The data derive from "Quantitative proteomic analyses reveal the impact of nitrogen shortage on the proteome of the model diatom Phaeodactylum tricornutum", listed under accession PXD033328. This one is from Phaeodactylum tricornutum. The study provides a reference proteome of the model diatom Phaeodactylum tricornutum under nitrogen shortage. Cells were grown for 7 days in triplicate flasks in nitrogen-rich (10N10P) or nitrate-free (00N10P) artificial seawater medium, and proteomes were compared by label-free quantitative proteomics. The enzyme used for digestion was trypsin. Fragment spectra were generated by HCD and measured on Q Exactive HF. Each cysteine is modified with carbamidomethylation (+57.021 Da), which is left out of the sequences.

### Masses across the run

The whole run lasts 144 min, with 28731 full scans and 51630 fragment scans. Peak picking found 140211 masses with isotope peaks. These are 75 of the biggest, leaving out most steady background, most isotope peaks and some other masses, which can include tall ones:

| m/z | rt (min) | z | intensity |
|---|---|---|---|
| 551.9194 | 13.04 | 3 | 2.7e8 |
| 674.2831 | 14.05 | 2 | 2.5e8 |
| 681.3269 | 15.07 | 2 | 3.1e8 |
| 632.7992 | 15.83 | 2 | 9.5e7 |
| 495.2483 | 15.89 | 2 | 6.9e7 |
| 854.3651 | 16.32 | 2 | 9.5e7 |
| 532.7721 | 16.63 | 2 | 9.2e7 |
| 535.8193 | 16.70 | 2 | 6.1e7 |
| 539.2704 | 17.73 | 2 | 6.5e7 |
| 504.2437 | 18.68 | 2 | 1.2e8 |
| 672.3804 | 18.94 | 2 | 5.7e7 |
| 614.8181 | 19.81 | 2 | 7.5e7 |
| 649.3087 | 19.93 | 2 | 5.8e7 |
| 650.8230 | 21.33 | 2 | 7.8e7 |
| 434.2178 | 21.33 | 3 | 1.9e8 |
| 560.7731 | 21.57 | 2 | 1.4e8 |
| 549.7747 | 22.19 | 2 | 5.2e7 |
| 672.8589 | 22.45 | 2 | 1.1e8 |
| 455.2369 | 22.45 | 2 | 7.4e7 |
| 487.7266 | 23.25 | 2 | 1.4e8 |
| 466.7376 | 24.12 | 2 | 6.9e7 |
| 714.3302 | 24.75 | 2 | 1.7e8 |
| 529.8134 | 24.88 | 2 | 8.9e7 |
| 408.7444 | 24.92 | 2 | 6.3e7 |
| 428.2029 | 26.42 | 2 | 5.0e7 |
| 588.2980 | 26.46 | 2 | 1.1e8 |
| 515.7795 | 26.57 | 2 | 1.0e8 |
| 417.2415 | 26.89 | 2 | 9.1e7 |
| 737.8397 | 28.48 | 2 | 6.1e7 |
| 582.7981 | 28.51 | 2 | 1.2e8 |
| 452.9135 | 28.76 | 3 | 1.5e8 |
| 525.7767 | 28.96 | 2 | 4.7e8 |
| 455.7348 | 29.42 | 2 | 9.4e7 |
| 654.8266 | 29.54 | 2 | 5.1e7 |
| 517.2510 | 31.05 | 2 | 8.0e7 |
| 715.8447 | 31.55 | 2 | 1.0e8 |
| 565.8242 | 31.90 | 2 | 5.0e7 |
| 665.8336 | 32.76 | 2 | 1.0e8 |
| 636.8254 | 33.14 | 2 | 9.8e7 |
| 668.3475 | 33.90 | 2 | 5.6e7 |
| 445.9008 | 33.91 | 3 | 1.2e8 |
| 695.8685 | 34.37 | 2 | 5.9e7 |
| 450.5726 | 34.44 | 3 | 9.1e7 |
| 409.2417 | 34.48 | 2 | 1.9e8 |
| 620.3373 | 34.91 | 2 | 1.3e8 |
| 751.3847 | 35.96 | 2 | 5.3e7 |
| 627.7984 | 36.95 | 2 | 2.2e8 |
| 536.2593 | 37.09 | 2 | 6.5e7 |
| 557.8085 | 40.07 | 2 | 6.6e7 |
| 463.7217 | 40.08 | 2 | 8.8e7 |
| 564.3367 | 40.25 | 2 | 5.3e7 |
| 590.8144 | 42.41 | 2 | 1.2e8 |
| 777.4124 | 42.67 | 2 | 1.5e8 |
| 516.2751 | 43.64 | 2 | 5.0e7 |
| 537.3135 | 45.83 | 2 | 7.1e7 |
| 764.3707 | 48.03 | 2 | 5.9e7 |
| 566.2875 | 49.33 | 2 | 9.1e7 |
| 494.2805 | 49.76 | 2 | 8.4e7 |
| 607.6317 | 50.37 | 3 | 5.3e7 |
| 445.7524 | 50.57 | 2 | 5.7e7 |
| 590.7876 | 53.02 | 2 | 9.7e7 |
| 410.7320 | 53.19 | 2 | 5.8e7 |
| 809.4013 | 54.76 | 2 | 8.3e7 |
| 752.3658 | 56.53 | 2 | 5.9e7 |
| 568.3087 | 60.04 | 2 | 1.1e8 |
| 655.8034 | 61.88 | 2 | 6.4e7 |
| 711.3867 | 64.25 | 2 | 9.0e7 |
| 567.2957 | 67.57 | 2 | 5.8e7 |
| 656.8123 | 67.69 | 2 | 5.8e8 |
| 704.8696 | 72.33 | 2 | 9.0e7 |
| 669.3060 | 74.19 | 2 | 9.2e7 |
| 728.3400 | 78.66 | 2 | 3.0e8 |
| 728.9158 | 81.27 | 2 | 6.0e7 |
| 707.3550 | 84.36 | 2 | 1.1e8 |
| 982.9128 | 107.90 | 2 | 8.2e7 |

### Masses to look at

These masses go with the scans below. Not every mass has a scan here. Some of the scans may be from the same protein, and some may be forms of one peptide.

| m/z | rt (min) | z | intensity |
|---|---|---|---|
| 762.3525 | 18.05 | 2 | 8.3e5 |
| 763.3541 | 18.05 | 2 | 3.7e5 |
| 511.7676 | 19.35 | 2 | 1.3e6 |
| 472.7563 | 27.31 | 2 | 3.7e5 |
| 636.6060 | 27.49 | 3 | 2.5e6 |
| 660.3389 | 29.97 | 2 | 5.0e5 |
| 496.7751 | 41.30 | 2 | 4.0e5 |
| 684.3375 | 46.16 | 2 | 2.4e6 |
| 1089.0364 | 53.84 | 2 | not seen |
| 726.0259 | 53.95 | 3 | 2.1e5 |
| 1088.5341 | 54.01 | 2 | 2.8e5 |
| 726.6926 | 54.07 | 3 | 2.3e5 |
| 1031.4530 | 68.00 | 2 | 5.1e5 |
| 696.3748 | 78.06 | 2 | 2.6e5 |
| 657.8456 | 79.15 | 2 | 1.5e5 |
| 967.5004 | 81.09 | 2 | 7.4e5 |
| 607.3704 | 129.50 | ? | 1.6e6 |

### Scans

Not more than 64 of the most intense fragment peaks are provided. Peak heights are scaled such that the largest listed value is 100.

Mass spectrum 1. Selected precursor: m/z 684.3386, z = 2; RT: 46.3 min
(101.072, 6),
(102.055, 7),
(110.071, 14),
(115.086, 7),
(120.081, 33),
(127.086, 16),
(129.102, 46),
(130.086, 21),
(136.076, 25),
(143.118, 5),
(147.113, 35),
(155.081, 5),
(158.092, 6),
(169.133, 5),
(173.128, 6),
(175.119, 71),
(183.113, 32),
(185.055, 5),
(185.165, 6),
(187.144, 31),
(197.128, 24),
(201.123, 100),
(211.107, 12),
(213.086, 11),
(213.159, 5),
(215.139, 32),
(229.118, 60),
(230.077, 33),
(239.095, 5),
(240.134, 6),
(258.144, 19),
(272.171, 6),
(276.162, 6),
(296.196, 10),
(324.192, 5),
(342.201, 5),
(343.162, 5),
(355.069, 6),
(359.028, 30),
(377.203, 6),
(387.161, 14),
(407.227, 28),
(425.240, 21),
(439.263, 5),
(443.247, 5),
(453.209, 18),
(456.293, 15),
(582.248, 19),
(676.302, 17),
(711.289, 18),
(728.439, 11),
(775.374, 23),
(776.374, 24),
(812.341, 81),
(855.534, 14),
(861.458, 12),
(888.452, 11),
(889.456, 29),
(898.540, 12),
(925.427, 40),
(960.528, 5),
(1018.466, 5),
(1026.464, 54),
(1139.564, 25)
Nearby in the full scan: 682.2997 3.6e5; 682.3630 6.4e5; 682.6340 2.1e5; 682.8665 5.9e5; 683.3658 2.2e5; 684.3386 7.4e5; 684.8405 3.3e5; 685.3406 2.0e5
Best candidate: EVITITEEYDR 0.99
Protein: Glucose-6-phosphate 1-epimerase (PTTT1_LOCUS5331, A0A8J9X038)
Explained peaks:
  201.12 a2
  812.34 y6
  175.12 y1
  229.12 b2
  1026.46 y8
  925.43 y7
  215.14 int(IT)
  187.14 int(IT-CO)
  136.08 imm Y
  1139.56 y9
  197.13 int(IT-H2O)
  425.24 b4-H2O
  582.25 y4
  711.29 y5
  453.21 y3
  211.11 b2-H2O
  102.06 a1
  185.17 int(VI-CO)
  158.09 y1-NH3
  443.25 b4
  342.20 b3
  324.19 b3-H2O
  213.16 int(VI)

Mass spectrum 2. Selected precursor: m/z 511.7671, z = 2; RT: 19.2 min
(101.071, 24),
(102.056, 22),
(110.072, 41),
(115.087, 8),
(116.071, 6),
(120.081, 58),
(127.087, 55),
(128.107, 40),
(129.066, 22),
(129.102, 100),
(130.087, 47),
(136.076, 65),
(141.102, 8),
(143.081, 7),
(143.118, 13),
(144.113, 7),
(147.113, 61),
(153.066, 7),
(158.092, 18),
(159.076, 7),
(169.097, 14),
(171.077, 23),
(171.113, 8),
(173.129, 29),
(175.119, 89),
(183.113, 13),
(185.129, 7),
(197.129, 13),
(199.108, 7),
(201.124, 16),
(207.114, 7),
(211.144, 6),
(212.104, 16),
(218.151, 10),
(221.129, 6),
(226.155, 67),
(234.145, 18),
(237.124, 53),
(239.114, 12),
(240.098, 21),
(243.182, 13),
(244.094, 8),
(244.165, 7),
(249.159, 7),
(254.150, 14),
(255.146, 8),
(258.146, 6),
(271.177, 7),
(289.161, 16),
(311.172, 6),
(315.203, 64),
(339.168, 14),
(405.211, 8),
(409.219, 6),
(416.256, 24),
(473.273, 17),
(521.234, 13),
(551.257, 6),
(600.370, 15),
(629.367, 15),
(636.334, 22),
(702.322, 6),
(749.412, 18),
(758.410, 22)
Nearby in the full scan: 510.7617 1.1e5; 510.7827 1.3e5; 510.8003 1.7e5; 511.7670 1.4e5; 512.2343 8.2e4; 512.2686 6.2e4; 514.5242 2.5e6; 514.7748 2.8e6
Best candidate: TYENVAAVR 0.95
Protein: GMP synthase [glutamine-hydrolyzing] (PHATRDRAFT_27735, B7G0I5)
Explained peaks:
  175.12 y1
  136.08 imm Y
  237.12 a2
  416.26 y4
  102.06 imm E
  758.41 y7
  158.09 y1-NH3
  629.37 y6

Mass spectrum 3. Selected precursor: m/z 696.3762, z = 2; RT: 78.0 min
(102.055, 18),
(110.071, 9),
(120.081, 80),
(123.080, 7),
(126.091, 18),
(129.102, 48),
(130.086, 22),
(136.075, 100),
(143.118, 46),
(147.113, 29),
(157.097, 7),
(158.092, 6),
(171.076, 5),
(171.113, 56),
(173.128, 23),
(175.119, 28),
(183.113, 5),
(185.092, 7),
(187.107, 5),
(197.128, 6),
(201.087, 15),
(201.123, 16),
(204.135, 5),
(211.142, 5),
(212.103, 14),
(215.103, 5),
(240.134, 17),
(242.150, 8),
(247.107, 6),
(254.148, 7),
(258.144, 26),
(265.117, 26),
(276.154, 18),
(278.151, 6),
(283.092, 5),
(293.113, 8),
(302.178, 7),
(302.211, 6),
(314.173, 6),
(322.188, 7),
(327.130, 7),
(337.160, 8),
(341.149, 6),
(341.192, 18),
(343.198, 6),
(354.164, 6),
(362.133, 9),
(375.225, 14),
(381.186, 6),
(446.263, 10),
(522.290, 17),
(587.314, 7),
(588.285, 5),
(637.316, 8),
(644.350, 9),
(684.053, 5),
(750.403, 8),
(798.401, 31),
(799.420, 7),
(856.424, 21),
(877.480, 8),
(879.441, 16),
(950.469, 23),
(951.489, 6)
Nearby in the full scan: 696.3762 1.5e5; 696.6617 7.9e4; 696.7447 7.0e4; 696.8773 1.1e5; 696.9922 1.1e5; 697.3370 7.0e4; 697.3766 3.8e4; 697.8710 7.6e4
Best candidate: VAASLAELDFVEK 0.99
Protein: histidinol-phosphate transaminase (PHATRDRAFT_38891, B7G747)
Explained peaks:
  120.08 imm F
  171.11 b2
  129.10 y1-H2O
  143.12 a2
  147.11 y1
  258.14 y2-H2O
  950.47 y8
  130.09 y1-NH3
  102.06 imm E
  276.15 y2
  522.29 y4
  879.44 y7
  375.23 y3
  637.32 y5
  750.40 y6
  242.15 b3
  343.20 int(AASL)
  314.17 int(LAE)

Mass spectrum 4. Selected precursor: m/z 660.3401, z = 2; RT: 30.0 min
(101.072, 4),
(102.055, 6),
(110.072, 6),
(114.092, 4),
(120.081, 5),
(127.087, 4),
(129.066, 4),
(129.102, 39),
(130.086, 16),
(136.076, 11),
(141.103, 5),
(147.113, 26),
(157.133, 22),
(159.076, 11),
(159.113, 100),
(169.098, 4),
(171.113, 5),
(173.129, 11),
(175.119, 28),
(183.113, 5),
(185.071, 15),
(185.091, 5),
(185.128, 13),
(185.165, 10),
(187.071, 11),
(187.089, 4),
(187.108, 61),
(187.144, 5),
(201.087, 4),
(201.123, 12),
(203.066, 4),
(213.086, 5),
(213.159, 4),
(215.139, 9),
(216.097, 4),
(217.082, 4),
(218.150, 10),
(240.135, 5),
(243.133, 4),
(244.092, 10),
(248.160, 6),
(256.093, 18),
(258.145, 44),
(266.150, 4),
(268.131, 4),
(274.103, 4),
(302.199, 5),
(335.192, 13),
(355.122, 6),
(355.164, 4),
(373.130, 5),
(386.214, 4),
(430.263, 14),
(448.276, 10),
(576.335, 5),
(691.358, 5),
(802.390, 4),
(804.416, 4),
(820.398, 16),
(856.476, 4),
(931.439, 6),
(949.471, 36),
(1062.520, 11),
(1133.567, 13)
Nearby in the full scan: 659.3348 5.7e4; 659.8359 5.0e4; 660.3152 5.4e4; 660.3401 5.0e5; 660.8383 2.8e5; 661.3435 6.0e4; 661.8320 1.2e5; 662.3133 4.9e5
Best candidate: SVALEEDQLSTK 0.99
Protein: Glucose-6-phosphate 1-epimerase (PTTT1_LOCUS5331, A0A8J9X038)
Explained peaks:
  159.11 a2
  187.11 b2
  258.15 b3
  129.10 y1-H2O
  147.11 y1
  157.13 int(AL-CO)
  820.40 y7
  130.09 y1-NH3
  430.26 y4-H2O
  1133.57 y10
  185.13 int(AL)
  335.19 y3
  201.12 int(LS)
  1062.52 y9
  173.13 int(LS-CO)
  244.09 int(DQ)
  448.28 y4
  215.14 int(LE-CO)
  248.16 y2
  931.44 y8-H2O
  102.06 imm E
  240.14 b3-H2O
  183.11 int(LS-H2O)
  691.36 y6
  576.34 y5
  171.11 int(VA)
  216.10 int(DQ-CO)
  802.39 y7-H2O
  101.07 imm Q
  243.13 int(LE)
  169.10 b2-H2O

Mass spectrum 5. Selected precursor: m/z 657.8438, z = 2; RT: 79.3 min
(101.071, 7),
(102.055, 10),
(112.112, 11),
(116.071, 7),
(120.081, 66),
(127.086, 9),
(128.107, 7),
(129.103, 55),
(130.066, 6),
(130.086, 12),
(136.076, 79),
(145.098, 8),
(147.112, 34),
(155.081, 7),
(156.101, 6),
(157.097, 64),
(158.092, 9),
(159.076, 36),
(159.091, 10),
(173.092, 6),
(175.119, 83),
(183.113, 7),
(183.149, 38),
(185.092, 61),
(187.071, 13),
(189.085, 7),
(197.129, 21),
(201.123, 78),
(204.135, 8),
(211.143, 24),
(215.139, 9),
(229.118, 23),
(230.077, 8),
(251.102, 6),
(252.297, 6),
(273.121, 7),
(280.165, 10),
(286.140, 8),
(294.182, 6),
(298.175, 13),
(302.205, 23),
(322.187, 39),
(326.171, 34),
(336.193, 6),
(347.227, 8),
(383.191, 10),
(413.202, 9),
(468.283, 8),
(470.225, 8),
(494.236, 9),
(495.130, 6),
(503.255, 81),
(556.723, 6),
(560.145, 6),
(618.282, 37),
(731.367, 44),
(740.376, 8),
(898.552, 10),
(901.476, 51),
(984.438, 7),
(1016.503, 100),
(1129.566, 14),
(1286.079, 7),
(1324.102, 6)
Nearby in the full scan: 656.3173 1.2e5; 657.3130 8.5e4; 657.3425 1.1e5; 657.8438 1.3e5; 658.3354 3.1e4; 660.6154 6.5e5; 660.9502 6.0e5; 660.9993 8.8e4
Best candidate: SPIDGLLDAAADR at M+1 0.99
Protein: HMA domain-containing protein (PTTT1_LOCUS26392, A0A8J9S8C8)
Explained peaks:
  1016.50 y10
  175.12 y1
  503.26 y5
  201.12 int(ID-CO)
  157.10 a2
  185.09 b2
  901.48 y9
  731.37 y7
  183.15 int(PI-CO)
  618.28 y6
  159.08 int(DA-CO)
  326.17 int(PID)
  211.14 int(PI)
  229.12 int(ID)
  1129.57 y11
  187.07 int(DA)
  298.18 b3
  280.17 b3-H2O
  383.19 int(PIDG)
  413.20 b4
  158.09 y1-NH3
  286.14 int(IDG)
  470.23 b5
  273.12 y2-NH3

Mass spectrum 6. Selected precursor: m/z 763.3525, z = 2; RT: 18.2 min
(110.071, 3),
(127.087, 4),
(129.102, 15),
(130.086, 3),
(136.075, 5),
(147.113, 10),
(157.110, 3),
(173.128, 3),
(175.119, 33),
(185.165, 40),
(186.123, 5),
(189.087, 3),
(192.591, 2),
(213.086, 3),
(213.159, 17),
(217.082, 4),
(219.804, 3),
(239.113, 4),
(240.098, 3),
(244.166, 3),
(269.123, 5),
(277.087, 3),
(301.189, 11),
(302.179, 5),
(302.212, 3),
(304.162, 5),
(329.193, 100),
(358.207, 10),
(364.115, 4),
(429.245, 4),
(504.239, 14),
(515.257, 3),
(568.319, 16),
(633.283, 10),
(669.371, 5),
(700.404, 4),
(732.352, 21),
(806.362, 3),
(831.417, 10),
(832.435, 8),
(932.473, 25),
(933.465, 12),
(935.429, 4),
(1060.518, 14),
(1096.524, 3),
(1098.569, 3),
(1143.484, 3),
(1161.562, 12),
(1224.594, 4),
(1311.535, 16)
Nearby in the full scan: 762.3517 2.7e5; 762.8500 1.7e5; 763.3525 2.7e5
Best candidate: IVSSSDEQYADPGR at M+2 0.35
Protein: HMA domain-containing protein (PTTT1_LOCUS26392, A0A8J9S8C8), if the peptide is right
Explained peaks:
  329.19 y3
  185.17 a2
  175.12 y1
  213.16 b2
  1311.54 y12
  136.08 imm Y
  935.43 y8
  515.26 y5
  157.11 y1-H2O
  213.09 int(DP)

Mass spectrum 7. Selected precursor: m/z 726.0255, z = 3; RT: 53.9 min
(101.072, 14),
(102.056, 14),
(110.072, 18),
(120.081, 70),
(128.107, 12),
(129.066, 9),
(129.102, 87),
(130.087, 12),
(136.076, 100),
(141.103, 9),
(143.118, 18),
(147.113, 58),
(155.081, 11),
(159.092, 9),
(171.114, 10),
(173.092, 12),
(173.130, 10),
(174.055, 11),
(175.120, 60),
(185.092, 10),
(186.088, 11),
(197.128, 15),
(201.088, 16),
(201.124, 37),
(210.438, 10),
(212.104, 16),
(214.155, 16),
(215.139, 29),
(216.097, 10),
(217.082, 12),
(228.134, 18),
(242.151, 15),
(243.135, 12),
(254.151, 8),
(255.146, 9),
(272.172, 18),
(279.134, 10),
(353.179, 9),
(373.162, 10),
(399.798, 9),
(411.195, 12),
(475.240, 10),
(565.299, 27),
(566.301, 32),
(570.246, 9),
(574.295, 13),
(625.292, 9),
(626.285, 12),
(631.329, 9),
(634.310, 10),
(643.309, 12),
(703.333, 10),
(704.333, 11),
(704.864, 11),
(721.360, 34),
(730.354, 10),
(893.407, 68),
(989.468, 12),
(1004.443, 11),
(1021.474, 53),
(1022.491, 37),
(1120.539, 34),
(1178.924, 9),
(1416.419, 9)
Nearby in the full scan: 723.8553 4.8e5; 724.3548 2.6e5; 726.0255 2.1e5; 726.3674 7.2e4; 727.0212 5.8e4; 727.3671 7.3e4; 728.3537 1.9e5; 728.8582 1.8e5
Best candidate: QLAESGGLQTAVQGDSNTFPR 0.90
Protein: HMA domain-containing protein (PTTT1_LOCUS26392, A0A8J9S8C8)
Explained peaks:
  120.08 imm F
  893.41 y8
  175.12 y1
  1021.47 y9
  1120.54 y10
  721.36 y6
  228.13 int(GGL)
  272.17 y2
  214.16 a2
  242.15 b2
  102.06 imm E
  101.07 a1
  626.29 b7-NH3
  643.31 b7
  704.33 y6-NH3
  1004.44 y9-NH3
  625.29 b7-H2O
  255.15 y2-NH3

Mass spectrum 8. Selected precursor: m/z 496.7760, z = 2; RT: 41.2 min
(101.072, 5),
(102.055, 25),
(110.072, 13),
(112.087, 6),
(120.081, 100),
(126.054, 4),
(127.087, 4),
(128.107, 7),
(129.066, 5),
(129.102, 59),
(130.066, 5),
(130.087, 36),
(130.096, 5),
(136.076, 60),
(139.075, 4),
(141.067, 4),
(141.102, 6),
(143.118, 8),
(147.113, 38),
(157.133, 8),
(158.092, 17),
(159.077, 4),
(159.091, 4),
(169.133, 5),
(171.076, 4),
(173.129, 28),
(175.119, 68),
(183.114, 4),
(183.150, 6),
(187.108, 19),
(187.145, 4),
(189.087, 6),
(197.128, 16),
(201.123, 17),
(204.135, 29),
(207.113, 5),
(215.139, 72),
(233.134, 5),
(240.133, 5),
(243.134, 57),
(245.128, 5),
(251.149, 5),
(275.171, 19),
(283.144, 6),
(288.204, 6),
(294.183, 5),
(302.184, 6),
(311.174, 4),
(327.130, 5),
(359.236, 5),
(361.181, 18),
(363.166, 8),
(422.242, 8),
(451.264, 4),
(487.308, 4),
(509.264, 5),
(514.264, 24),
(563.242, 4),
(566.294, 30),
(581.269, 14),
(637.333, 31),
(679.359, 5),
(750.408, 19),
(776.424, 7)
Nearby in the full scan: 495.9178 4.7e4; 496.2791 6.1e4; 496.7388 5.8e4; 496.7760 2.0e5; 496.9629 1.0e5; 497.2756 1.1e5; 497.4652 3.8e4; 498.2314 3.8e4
Best candidate: LEIAGSFAGK 0.99
Protein: Glucose-6-phosphate 1-epimerase (PTTT1_LOCUS5331, A0A8J9X038)
Explained peaks:
  120.08 imm F
  215.14 a2
  129.10 y1-H2O
  243.13 b2
  147.11 y1
  130.09 y1-NH3
  637.33 y7
  566.29 y6
  204.14 y2
  102.06 imm E
  187.11 y2-NH3
  750.41 y8
  275.17 y3
  422.24 y4
  363.17 int(AGSF)
  129.07 int(AG)
  101.07 int(AG-CO)

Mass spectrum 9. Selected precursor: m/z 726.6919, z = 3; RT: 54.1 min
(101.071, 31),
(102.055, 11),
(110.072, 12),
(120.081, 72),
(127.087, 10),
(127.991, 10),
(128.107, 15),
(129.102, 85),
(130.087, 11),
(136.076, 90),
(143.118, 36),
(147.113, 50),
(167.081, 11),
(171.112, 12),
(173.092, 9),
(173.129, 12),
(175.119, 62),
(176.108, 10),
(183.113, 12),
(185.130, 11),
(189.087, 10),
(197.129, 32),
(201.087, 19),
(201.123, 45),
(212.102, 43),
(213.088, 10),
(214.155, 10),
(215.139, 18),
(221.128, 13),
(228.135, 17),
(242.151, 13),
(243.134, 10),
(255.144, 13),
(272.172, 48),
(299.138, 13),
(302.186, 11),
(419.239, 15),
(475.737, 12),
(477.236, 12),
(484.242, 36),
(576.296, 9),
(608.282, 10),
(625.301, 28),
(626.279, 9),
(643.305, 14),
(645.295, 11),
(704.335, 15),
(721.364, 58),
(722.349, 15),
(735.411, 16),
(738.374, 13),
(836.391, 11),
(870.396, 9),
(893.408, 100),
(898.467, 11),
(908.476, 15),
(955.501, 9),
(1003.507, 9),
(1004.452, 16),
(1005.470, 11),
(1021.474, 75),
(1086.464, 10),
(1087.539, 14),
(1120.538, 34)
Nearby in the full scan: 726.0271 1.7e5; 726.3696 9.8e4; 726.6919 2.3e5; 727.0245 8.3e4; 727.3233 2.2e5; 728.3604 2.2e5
Best candidate: QLAESGGLQTAVQGDSNTFPR at M+2 0.95
Protein: HMA domain-containing protein (PTTT1_LOCUS26392, A0A8J9S8C8)
Explained peaks:
  893.41 y8
  1021.47 y9
  120.08 imm F
  175.12 y1
  721.36 y6
  272.17 y2
  143.12 int(GL-CO)
  1120.54 y10
  101.07 a1
  625.30 b7-H2O
  201.09 int(AE)
  228.14 int(VQ)
  1004.45 y9-NH3
  419.24 y3
  704.34 y6-NH3
  643.31 b7
  242.15 b2
  738.37 b8-H2O
  255.14 y2-NH3
  171.11 int(GL)
  836.39 y7
  102.06 imm E
  185.13 int(LA)
  214.16 a2
  626.28 b7-NH3
  173.09 int(TA)

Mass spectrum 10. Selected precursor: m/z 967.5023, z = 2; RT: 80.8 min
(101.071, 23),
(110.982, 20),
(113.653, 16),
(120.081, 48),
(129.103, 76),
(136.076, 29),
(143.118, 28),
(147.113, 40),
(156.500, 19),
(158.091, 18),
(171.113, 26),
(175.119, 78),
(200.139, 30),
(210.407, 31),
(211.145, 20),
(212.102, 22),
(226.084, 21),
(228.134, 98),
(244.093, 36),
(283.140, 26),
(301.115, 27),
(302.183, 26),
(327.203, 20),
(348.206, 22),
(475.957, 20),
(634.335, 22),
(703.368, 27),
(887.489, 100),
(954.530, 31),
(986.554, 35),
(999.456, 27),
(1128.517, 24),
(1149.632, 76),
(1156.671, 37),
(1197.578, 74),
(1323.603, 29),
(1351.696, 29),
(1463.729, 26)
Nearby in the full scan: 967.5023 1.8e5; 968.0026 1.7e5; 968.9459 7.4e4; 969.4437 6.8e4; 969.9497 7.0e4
Best candidate: AVGATANAEYVAIENLATR 0.90
Protein: GMP synthase [glutamine-hydrolyzing] (PHATRDRAFT_27735, B7G0I5)
Explained peaks:
  887.49 y8
  228.13 b3
  175.12 y1
  1149.63 y10
  244.09 int(EN)
  986.55 y9
  200.14 a3
  136.08 imm Y
  143.12 a2
  703.37 y6
  171.11 b2
  1463.73 y13
  226.08 int(EN-H2O)
  158.09 y1-NH3

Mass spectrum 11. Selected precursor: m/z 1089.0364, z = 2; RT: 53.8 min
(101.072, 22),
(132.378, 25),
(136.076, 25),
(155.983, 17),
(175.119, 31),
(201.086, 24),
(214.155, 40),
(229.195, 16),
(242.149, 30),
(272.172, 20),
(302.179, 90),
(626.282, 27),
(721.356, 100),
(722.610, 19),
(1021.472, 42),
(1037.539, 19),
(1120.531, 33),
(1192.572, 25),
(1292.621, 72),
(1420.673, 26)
Best candidate: QLAESGGLQTAVQGDSNTFPR at M+1 0.90
Protein: HMA domain-containing protein (PTTT1_LOCUS26392, A0A8J9S8C8)
Explained peaks:
  721.36 y6
  1292.62 y12
  1021.47 y9
  214.16 a2
  1120.53 y10
  175.12 y1
  242.15 b2
  626.28 b7-NH3
  1420.67 y13
  201.09 int(AE)
  101.07 a1
  272.17 y2

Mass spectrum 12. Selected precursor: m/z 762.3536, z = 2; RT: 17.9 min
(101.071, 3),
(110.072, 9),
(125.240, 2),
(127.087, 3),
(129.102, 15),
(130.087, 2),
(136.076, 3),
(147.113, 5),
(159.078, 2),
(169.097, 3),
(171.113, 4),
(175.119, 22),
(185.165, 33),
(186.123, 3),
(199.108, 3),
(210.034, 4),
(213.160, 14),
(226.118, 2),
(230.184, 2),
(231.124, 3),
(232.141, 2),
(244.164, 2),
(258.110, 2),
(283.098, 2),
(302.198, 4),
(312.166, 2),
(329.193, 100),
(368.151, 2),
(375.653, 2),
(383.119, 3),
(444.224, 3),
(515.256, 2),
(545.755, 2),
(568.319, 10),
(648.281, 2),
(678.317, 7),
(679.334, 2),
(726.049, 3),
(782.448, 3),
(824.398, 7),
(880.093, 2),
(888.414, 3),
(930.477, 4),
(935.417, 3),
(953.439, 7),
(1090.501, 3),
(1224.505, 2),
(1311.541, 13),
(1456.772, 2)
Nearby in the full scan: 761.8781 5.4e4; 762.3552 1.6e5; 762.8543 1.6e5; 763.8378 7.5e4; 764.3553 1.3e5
Best candidate: IVSSSDEQYADPGR 0.99
Protein: HMA domain-containing protein (PTTT1_LOCUS26392, A0A8J9S8C8)
Explained peaks:
  329.19 y3
  185.17 a2
  175.12 y1
  213.16 b2
  1311.54 y12
  678.32 y6
  935.42 y8
  101.07 imm Q
  444.22 y4
  136.08 imm Y
  232.14 y2
  515.26 y5
  1224.51 y11
  312.17 y3-NH3
  258.11 int(EQ)

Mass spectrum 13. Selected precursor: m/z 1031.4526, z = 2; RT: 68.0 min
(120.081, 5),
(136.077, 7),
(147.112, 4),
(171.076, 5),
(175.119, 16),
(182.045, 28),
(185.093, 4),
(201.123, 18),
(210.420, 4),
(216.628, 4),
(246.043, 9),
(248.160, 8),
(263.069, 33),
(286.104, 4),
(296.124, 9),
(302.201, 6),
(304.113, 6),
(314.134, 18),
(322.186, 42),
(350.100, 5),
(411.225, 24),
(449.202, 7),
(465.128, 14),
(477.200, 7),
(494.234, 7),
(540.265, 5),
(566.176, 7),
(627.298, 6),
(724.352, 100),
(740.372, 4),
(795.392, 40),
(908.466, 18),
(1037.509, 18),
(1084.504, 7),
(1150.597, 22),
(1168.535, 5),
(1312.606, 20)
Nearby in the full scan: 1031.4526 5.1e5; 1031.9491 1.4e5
Best candidate: DM(+15.99)SDTSCVLELAPSEYTK 0.99
Protein: Glucose-6-phosphate 1-epimerase (PTTT1_LOCUS5331, A0A8J9X038)
Explained peaks:
  724.35 y6
  795.39 y7
  263.07 b2
  411.23 y3
  1150.60 y10
  908.47 y8
  314.13 int(PSE)
  1037.51 y9
  465.13 b4
  296.12 int(PSE-H2O)
  248.16 y2
  477.20 int(PSEY)
  566.18 b5
  136.08 imm Y
  627.30 y5
  304.11 int(SDT)
  540.27 y4
  350.10 b3
  185.09 int(PS)
  147.11 y1
  286.10 b3-CH4SO

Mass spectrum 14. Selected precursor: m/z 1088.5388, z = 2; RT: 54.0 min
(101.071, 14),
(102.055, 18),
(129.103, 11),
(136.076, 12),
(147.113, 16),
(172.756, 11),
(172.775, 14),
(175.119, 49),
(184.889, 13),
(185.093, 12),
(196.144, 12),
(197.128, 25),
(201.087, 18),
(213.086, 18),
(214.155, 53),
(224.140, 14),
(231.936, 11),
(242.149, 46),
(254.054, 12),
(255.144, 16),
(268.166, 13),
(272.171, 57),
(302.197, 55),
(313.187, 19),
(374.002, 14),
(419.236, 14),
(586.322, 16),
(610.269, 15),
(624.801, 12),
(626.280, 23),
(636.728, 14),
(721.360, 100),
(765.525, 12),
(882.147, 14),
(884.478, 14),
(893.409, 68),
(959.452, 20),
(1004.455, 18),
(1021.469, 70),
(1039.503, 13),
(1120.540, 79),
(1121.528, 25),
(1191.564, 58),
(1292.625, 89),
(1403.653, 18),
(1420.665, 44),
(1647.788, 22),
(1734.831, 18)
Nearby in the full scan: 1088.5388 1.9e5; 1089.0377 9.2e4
The same neutral mass as scan 7, in a different charge state and at about the same time. Shared peaks include scan 7's b2, y1, y2, y6, y8, y9 and y10.
Best candidate: QLAESGGLQTAVQGDSNTFPR 0.99
Protein: HMA domain-containing protein (PTTT1_LOCUS26392, A0A8J9S8C8)
Explained peaks:
  721.36 y6
  1292.63 y12
  1120.54 y10
  1021.47 y9
  893.41 y8
  1191.56 y11
  272.17 y2
  214.16 a2
  175.12 y1
  242.15 b2
  1420.67 y13
  626.28 b7-NH3
  1647.79 y16
  959.45 y19-NH3++
  313.19 b3
  102.06 imm E
  201.09 int(AE)
  1403.65 y13-NH3
  1734.83 y17
  1004.46 y9-NH3
  255.14 y2-NH3
  224.14 b2-H2O
  101.07 a1
  419.24 y3
  1039.50 b11-NH3

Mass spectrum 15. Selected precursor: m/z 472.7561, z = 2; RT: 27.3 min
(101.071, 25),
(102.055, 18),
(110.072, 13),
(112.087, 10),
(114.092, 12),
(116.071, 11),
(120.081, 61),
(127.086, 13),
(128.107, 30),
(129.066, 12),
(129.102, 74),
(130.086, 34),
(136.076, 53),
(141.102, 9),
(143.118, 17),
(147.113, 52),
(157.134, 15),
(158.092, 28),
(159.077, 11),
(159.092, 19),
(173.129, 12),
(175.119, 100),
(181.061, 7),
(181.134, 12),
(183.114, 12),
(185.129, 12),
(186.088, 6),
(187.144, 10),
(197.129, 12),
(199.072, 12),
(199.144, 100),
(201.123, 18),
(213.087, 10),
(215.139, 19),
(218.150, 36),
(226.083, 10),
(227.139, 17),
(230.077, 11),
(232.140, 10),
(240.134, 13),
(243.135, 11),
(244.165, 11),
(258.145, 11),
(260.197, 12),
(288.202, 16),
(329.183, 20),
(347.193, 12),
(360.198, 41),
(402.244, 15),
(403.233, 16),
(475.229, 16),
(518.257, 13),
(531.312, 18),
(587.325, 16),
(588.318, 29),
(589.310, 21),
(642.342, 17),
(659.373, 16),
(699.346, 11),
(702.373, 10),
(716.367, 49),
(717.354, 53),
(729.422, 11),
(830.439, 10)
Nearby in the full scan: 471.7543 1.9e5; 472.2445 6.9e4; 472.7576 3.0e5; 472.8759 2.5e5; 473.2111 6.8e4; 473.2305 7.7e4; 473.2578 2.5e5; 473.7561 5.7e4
Best candidate: DGLQAIEAK 0.99
Protein: Aldehyde dehydrogenase domain-containing protein (PTTT1_LOCUS1044, A0A8J9SLW9)
Explained peaks:
  129.10 y1-H2O
  147.11 y1
  218.15 y2
  130.09 y1-NH3
  101.07 imm Q
  329.18 y3-H2O
  201.12 y2-NH3
  102.06 imm E
  531.31 y5
  642.34 y6-NH3
  659.37 y6
  347.19 y3
  258.15 a3

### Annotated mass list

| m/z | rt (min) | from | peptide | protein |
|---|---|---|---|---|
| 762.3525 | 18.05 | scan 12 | IVSSSDEQYADPGR | HMA domain-containing protein (A0A8J9S8C8) |
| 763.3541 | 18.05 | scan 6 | IVSSSDEQYADPGR at M+2 (only a guess) | HMA domain-containing protein (A0A8J9S8C8), if the peptide is right |
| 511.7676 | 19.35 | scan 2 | TYENVAAVR | GMP synthase [glutamine-hydrolyzing] (B7G0I5) |
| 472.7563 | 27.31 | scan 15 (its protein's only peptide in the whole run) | DGLQAIEAK | Aldehyde dehydrogenase domain-containing protein (A0A8J9SLW9) (rests on one peptide) |
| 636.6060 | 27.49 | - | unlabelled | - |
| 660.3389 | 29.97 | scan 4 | SVALEEDQLSTK | Glucose-6-phosphate 1-epimerase (A0A8J9X038) |
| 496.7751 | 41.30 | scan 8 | LEIAGSFAGK | Glucose-6-phosphate 1-epimerase (A0A8J9X038) |
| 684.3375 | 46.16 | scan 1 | EVITITEEYDR | Glucose-6-phosphate 1-epimerase (A0A8J9X038) |
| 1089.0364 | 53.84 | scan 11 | QLAESGGLQTAVQGDSNTFPR at M+1 | HMA domain-containing protein (A0A8J9S8C8) |
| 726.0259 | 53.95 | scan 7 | QLAESGGLQTAVQGDSNTFPR | HMA domain-containing protein (A0A8J9S8C8) |
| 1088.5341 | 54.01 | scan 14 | QLAESGGLQTAVQGDSNTFPR | HMA domain-containing protein (A0A8J9S8C8) |
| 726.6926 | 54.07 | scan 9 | QLAESGGLQTAVQGDSNTFPR at M+2 | HMA domain-containing protein (A0A8J9S8C8) |
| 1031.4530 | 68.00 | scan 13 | DM(+15.99)SDTSCVLELAPSEYTK | Glucose-6-phosphate 1-epimerase (A0A8J9X038) |
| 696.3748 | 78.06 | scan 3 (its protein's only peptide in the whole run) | VAASLAELDFVEK | histidinol-phosphate transaminase (B7G747) (rests on one peptide) |
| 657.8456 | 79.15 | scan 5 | SPIDGLLDAAADR at M+1 | HMA domain-containing protein (A0A8J9S8C8) |
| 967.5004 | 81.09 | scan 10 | AVGATANAEYVAIENLATR | GMP synthase [glutamine-hydrolyzing] (B7G0I5) |
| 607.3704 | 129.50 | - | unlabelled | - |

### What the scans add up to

- Scans 1, 4, 8 and 13: 4 peptides of Glucose-6-phosphate 1-epimerase (PTTT1_LOCUS5331, A0A8J9X038). These scans cover residues 159-176, 188-199, 228-237 and 256-266 of its 342 residues.
- Scans 2 and 10: 2 peptides of GMP synthase [glutamine-hydrolyzing] (PHATRDRAFT_27735, B7G0I5). These scans cover residues 165-183 and 478-486 of its 538 residues.
- Scans 5, 7, 9, 11, 12 and 14: 3 peptides of HMA domain-containing protein (PTTT1_LOCUS26392, A0A8J9S8C8). These scans cover residues 244-264, 305-318 and 366-378 of its 470 residues. Scan 6 may belong here too.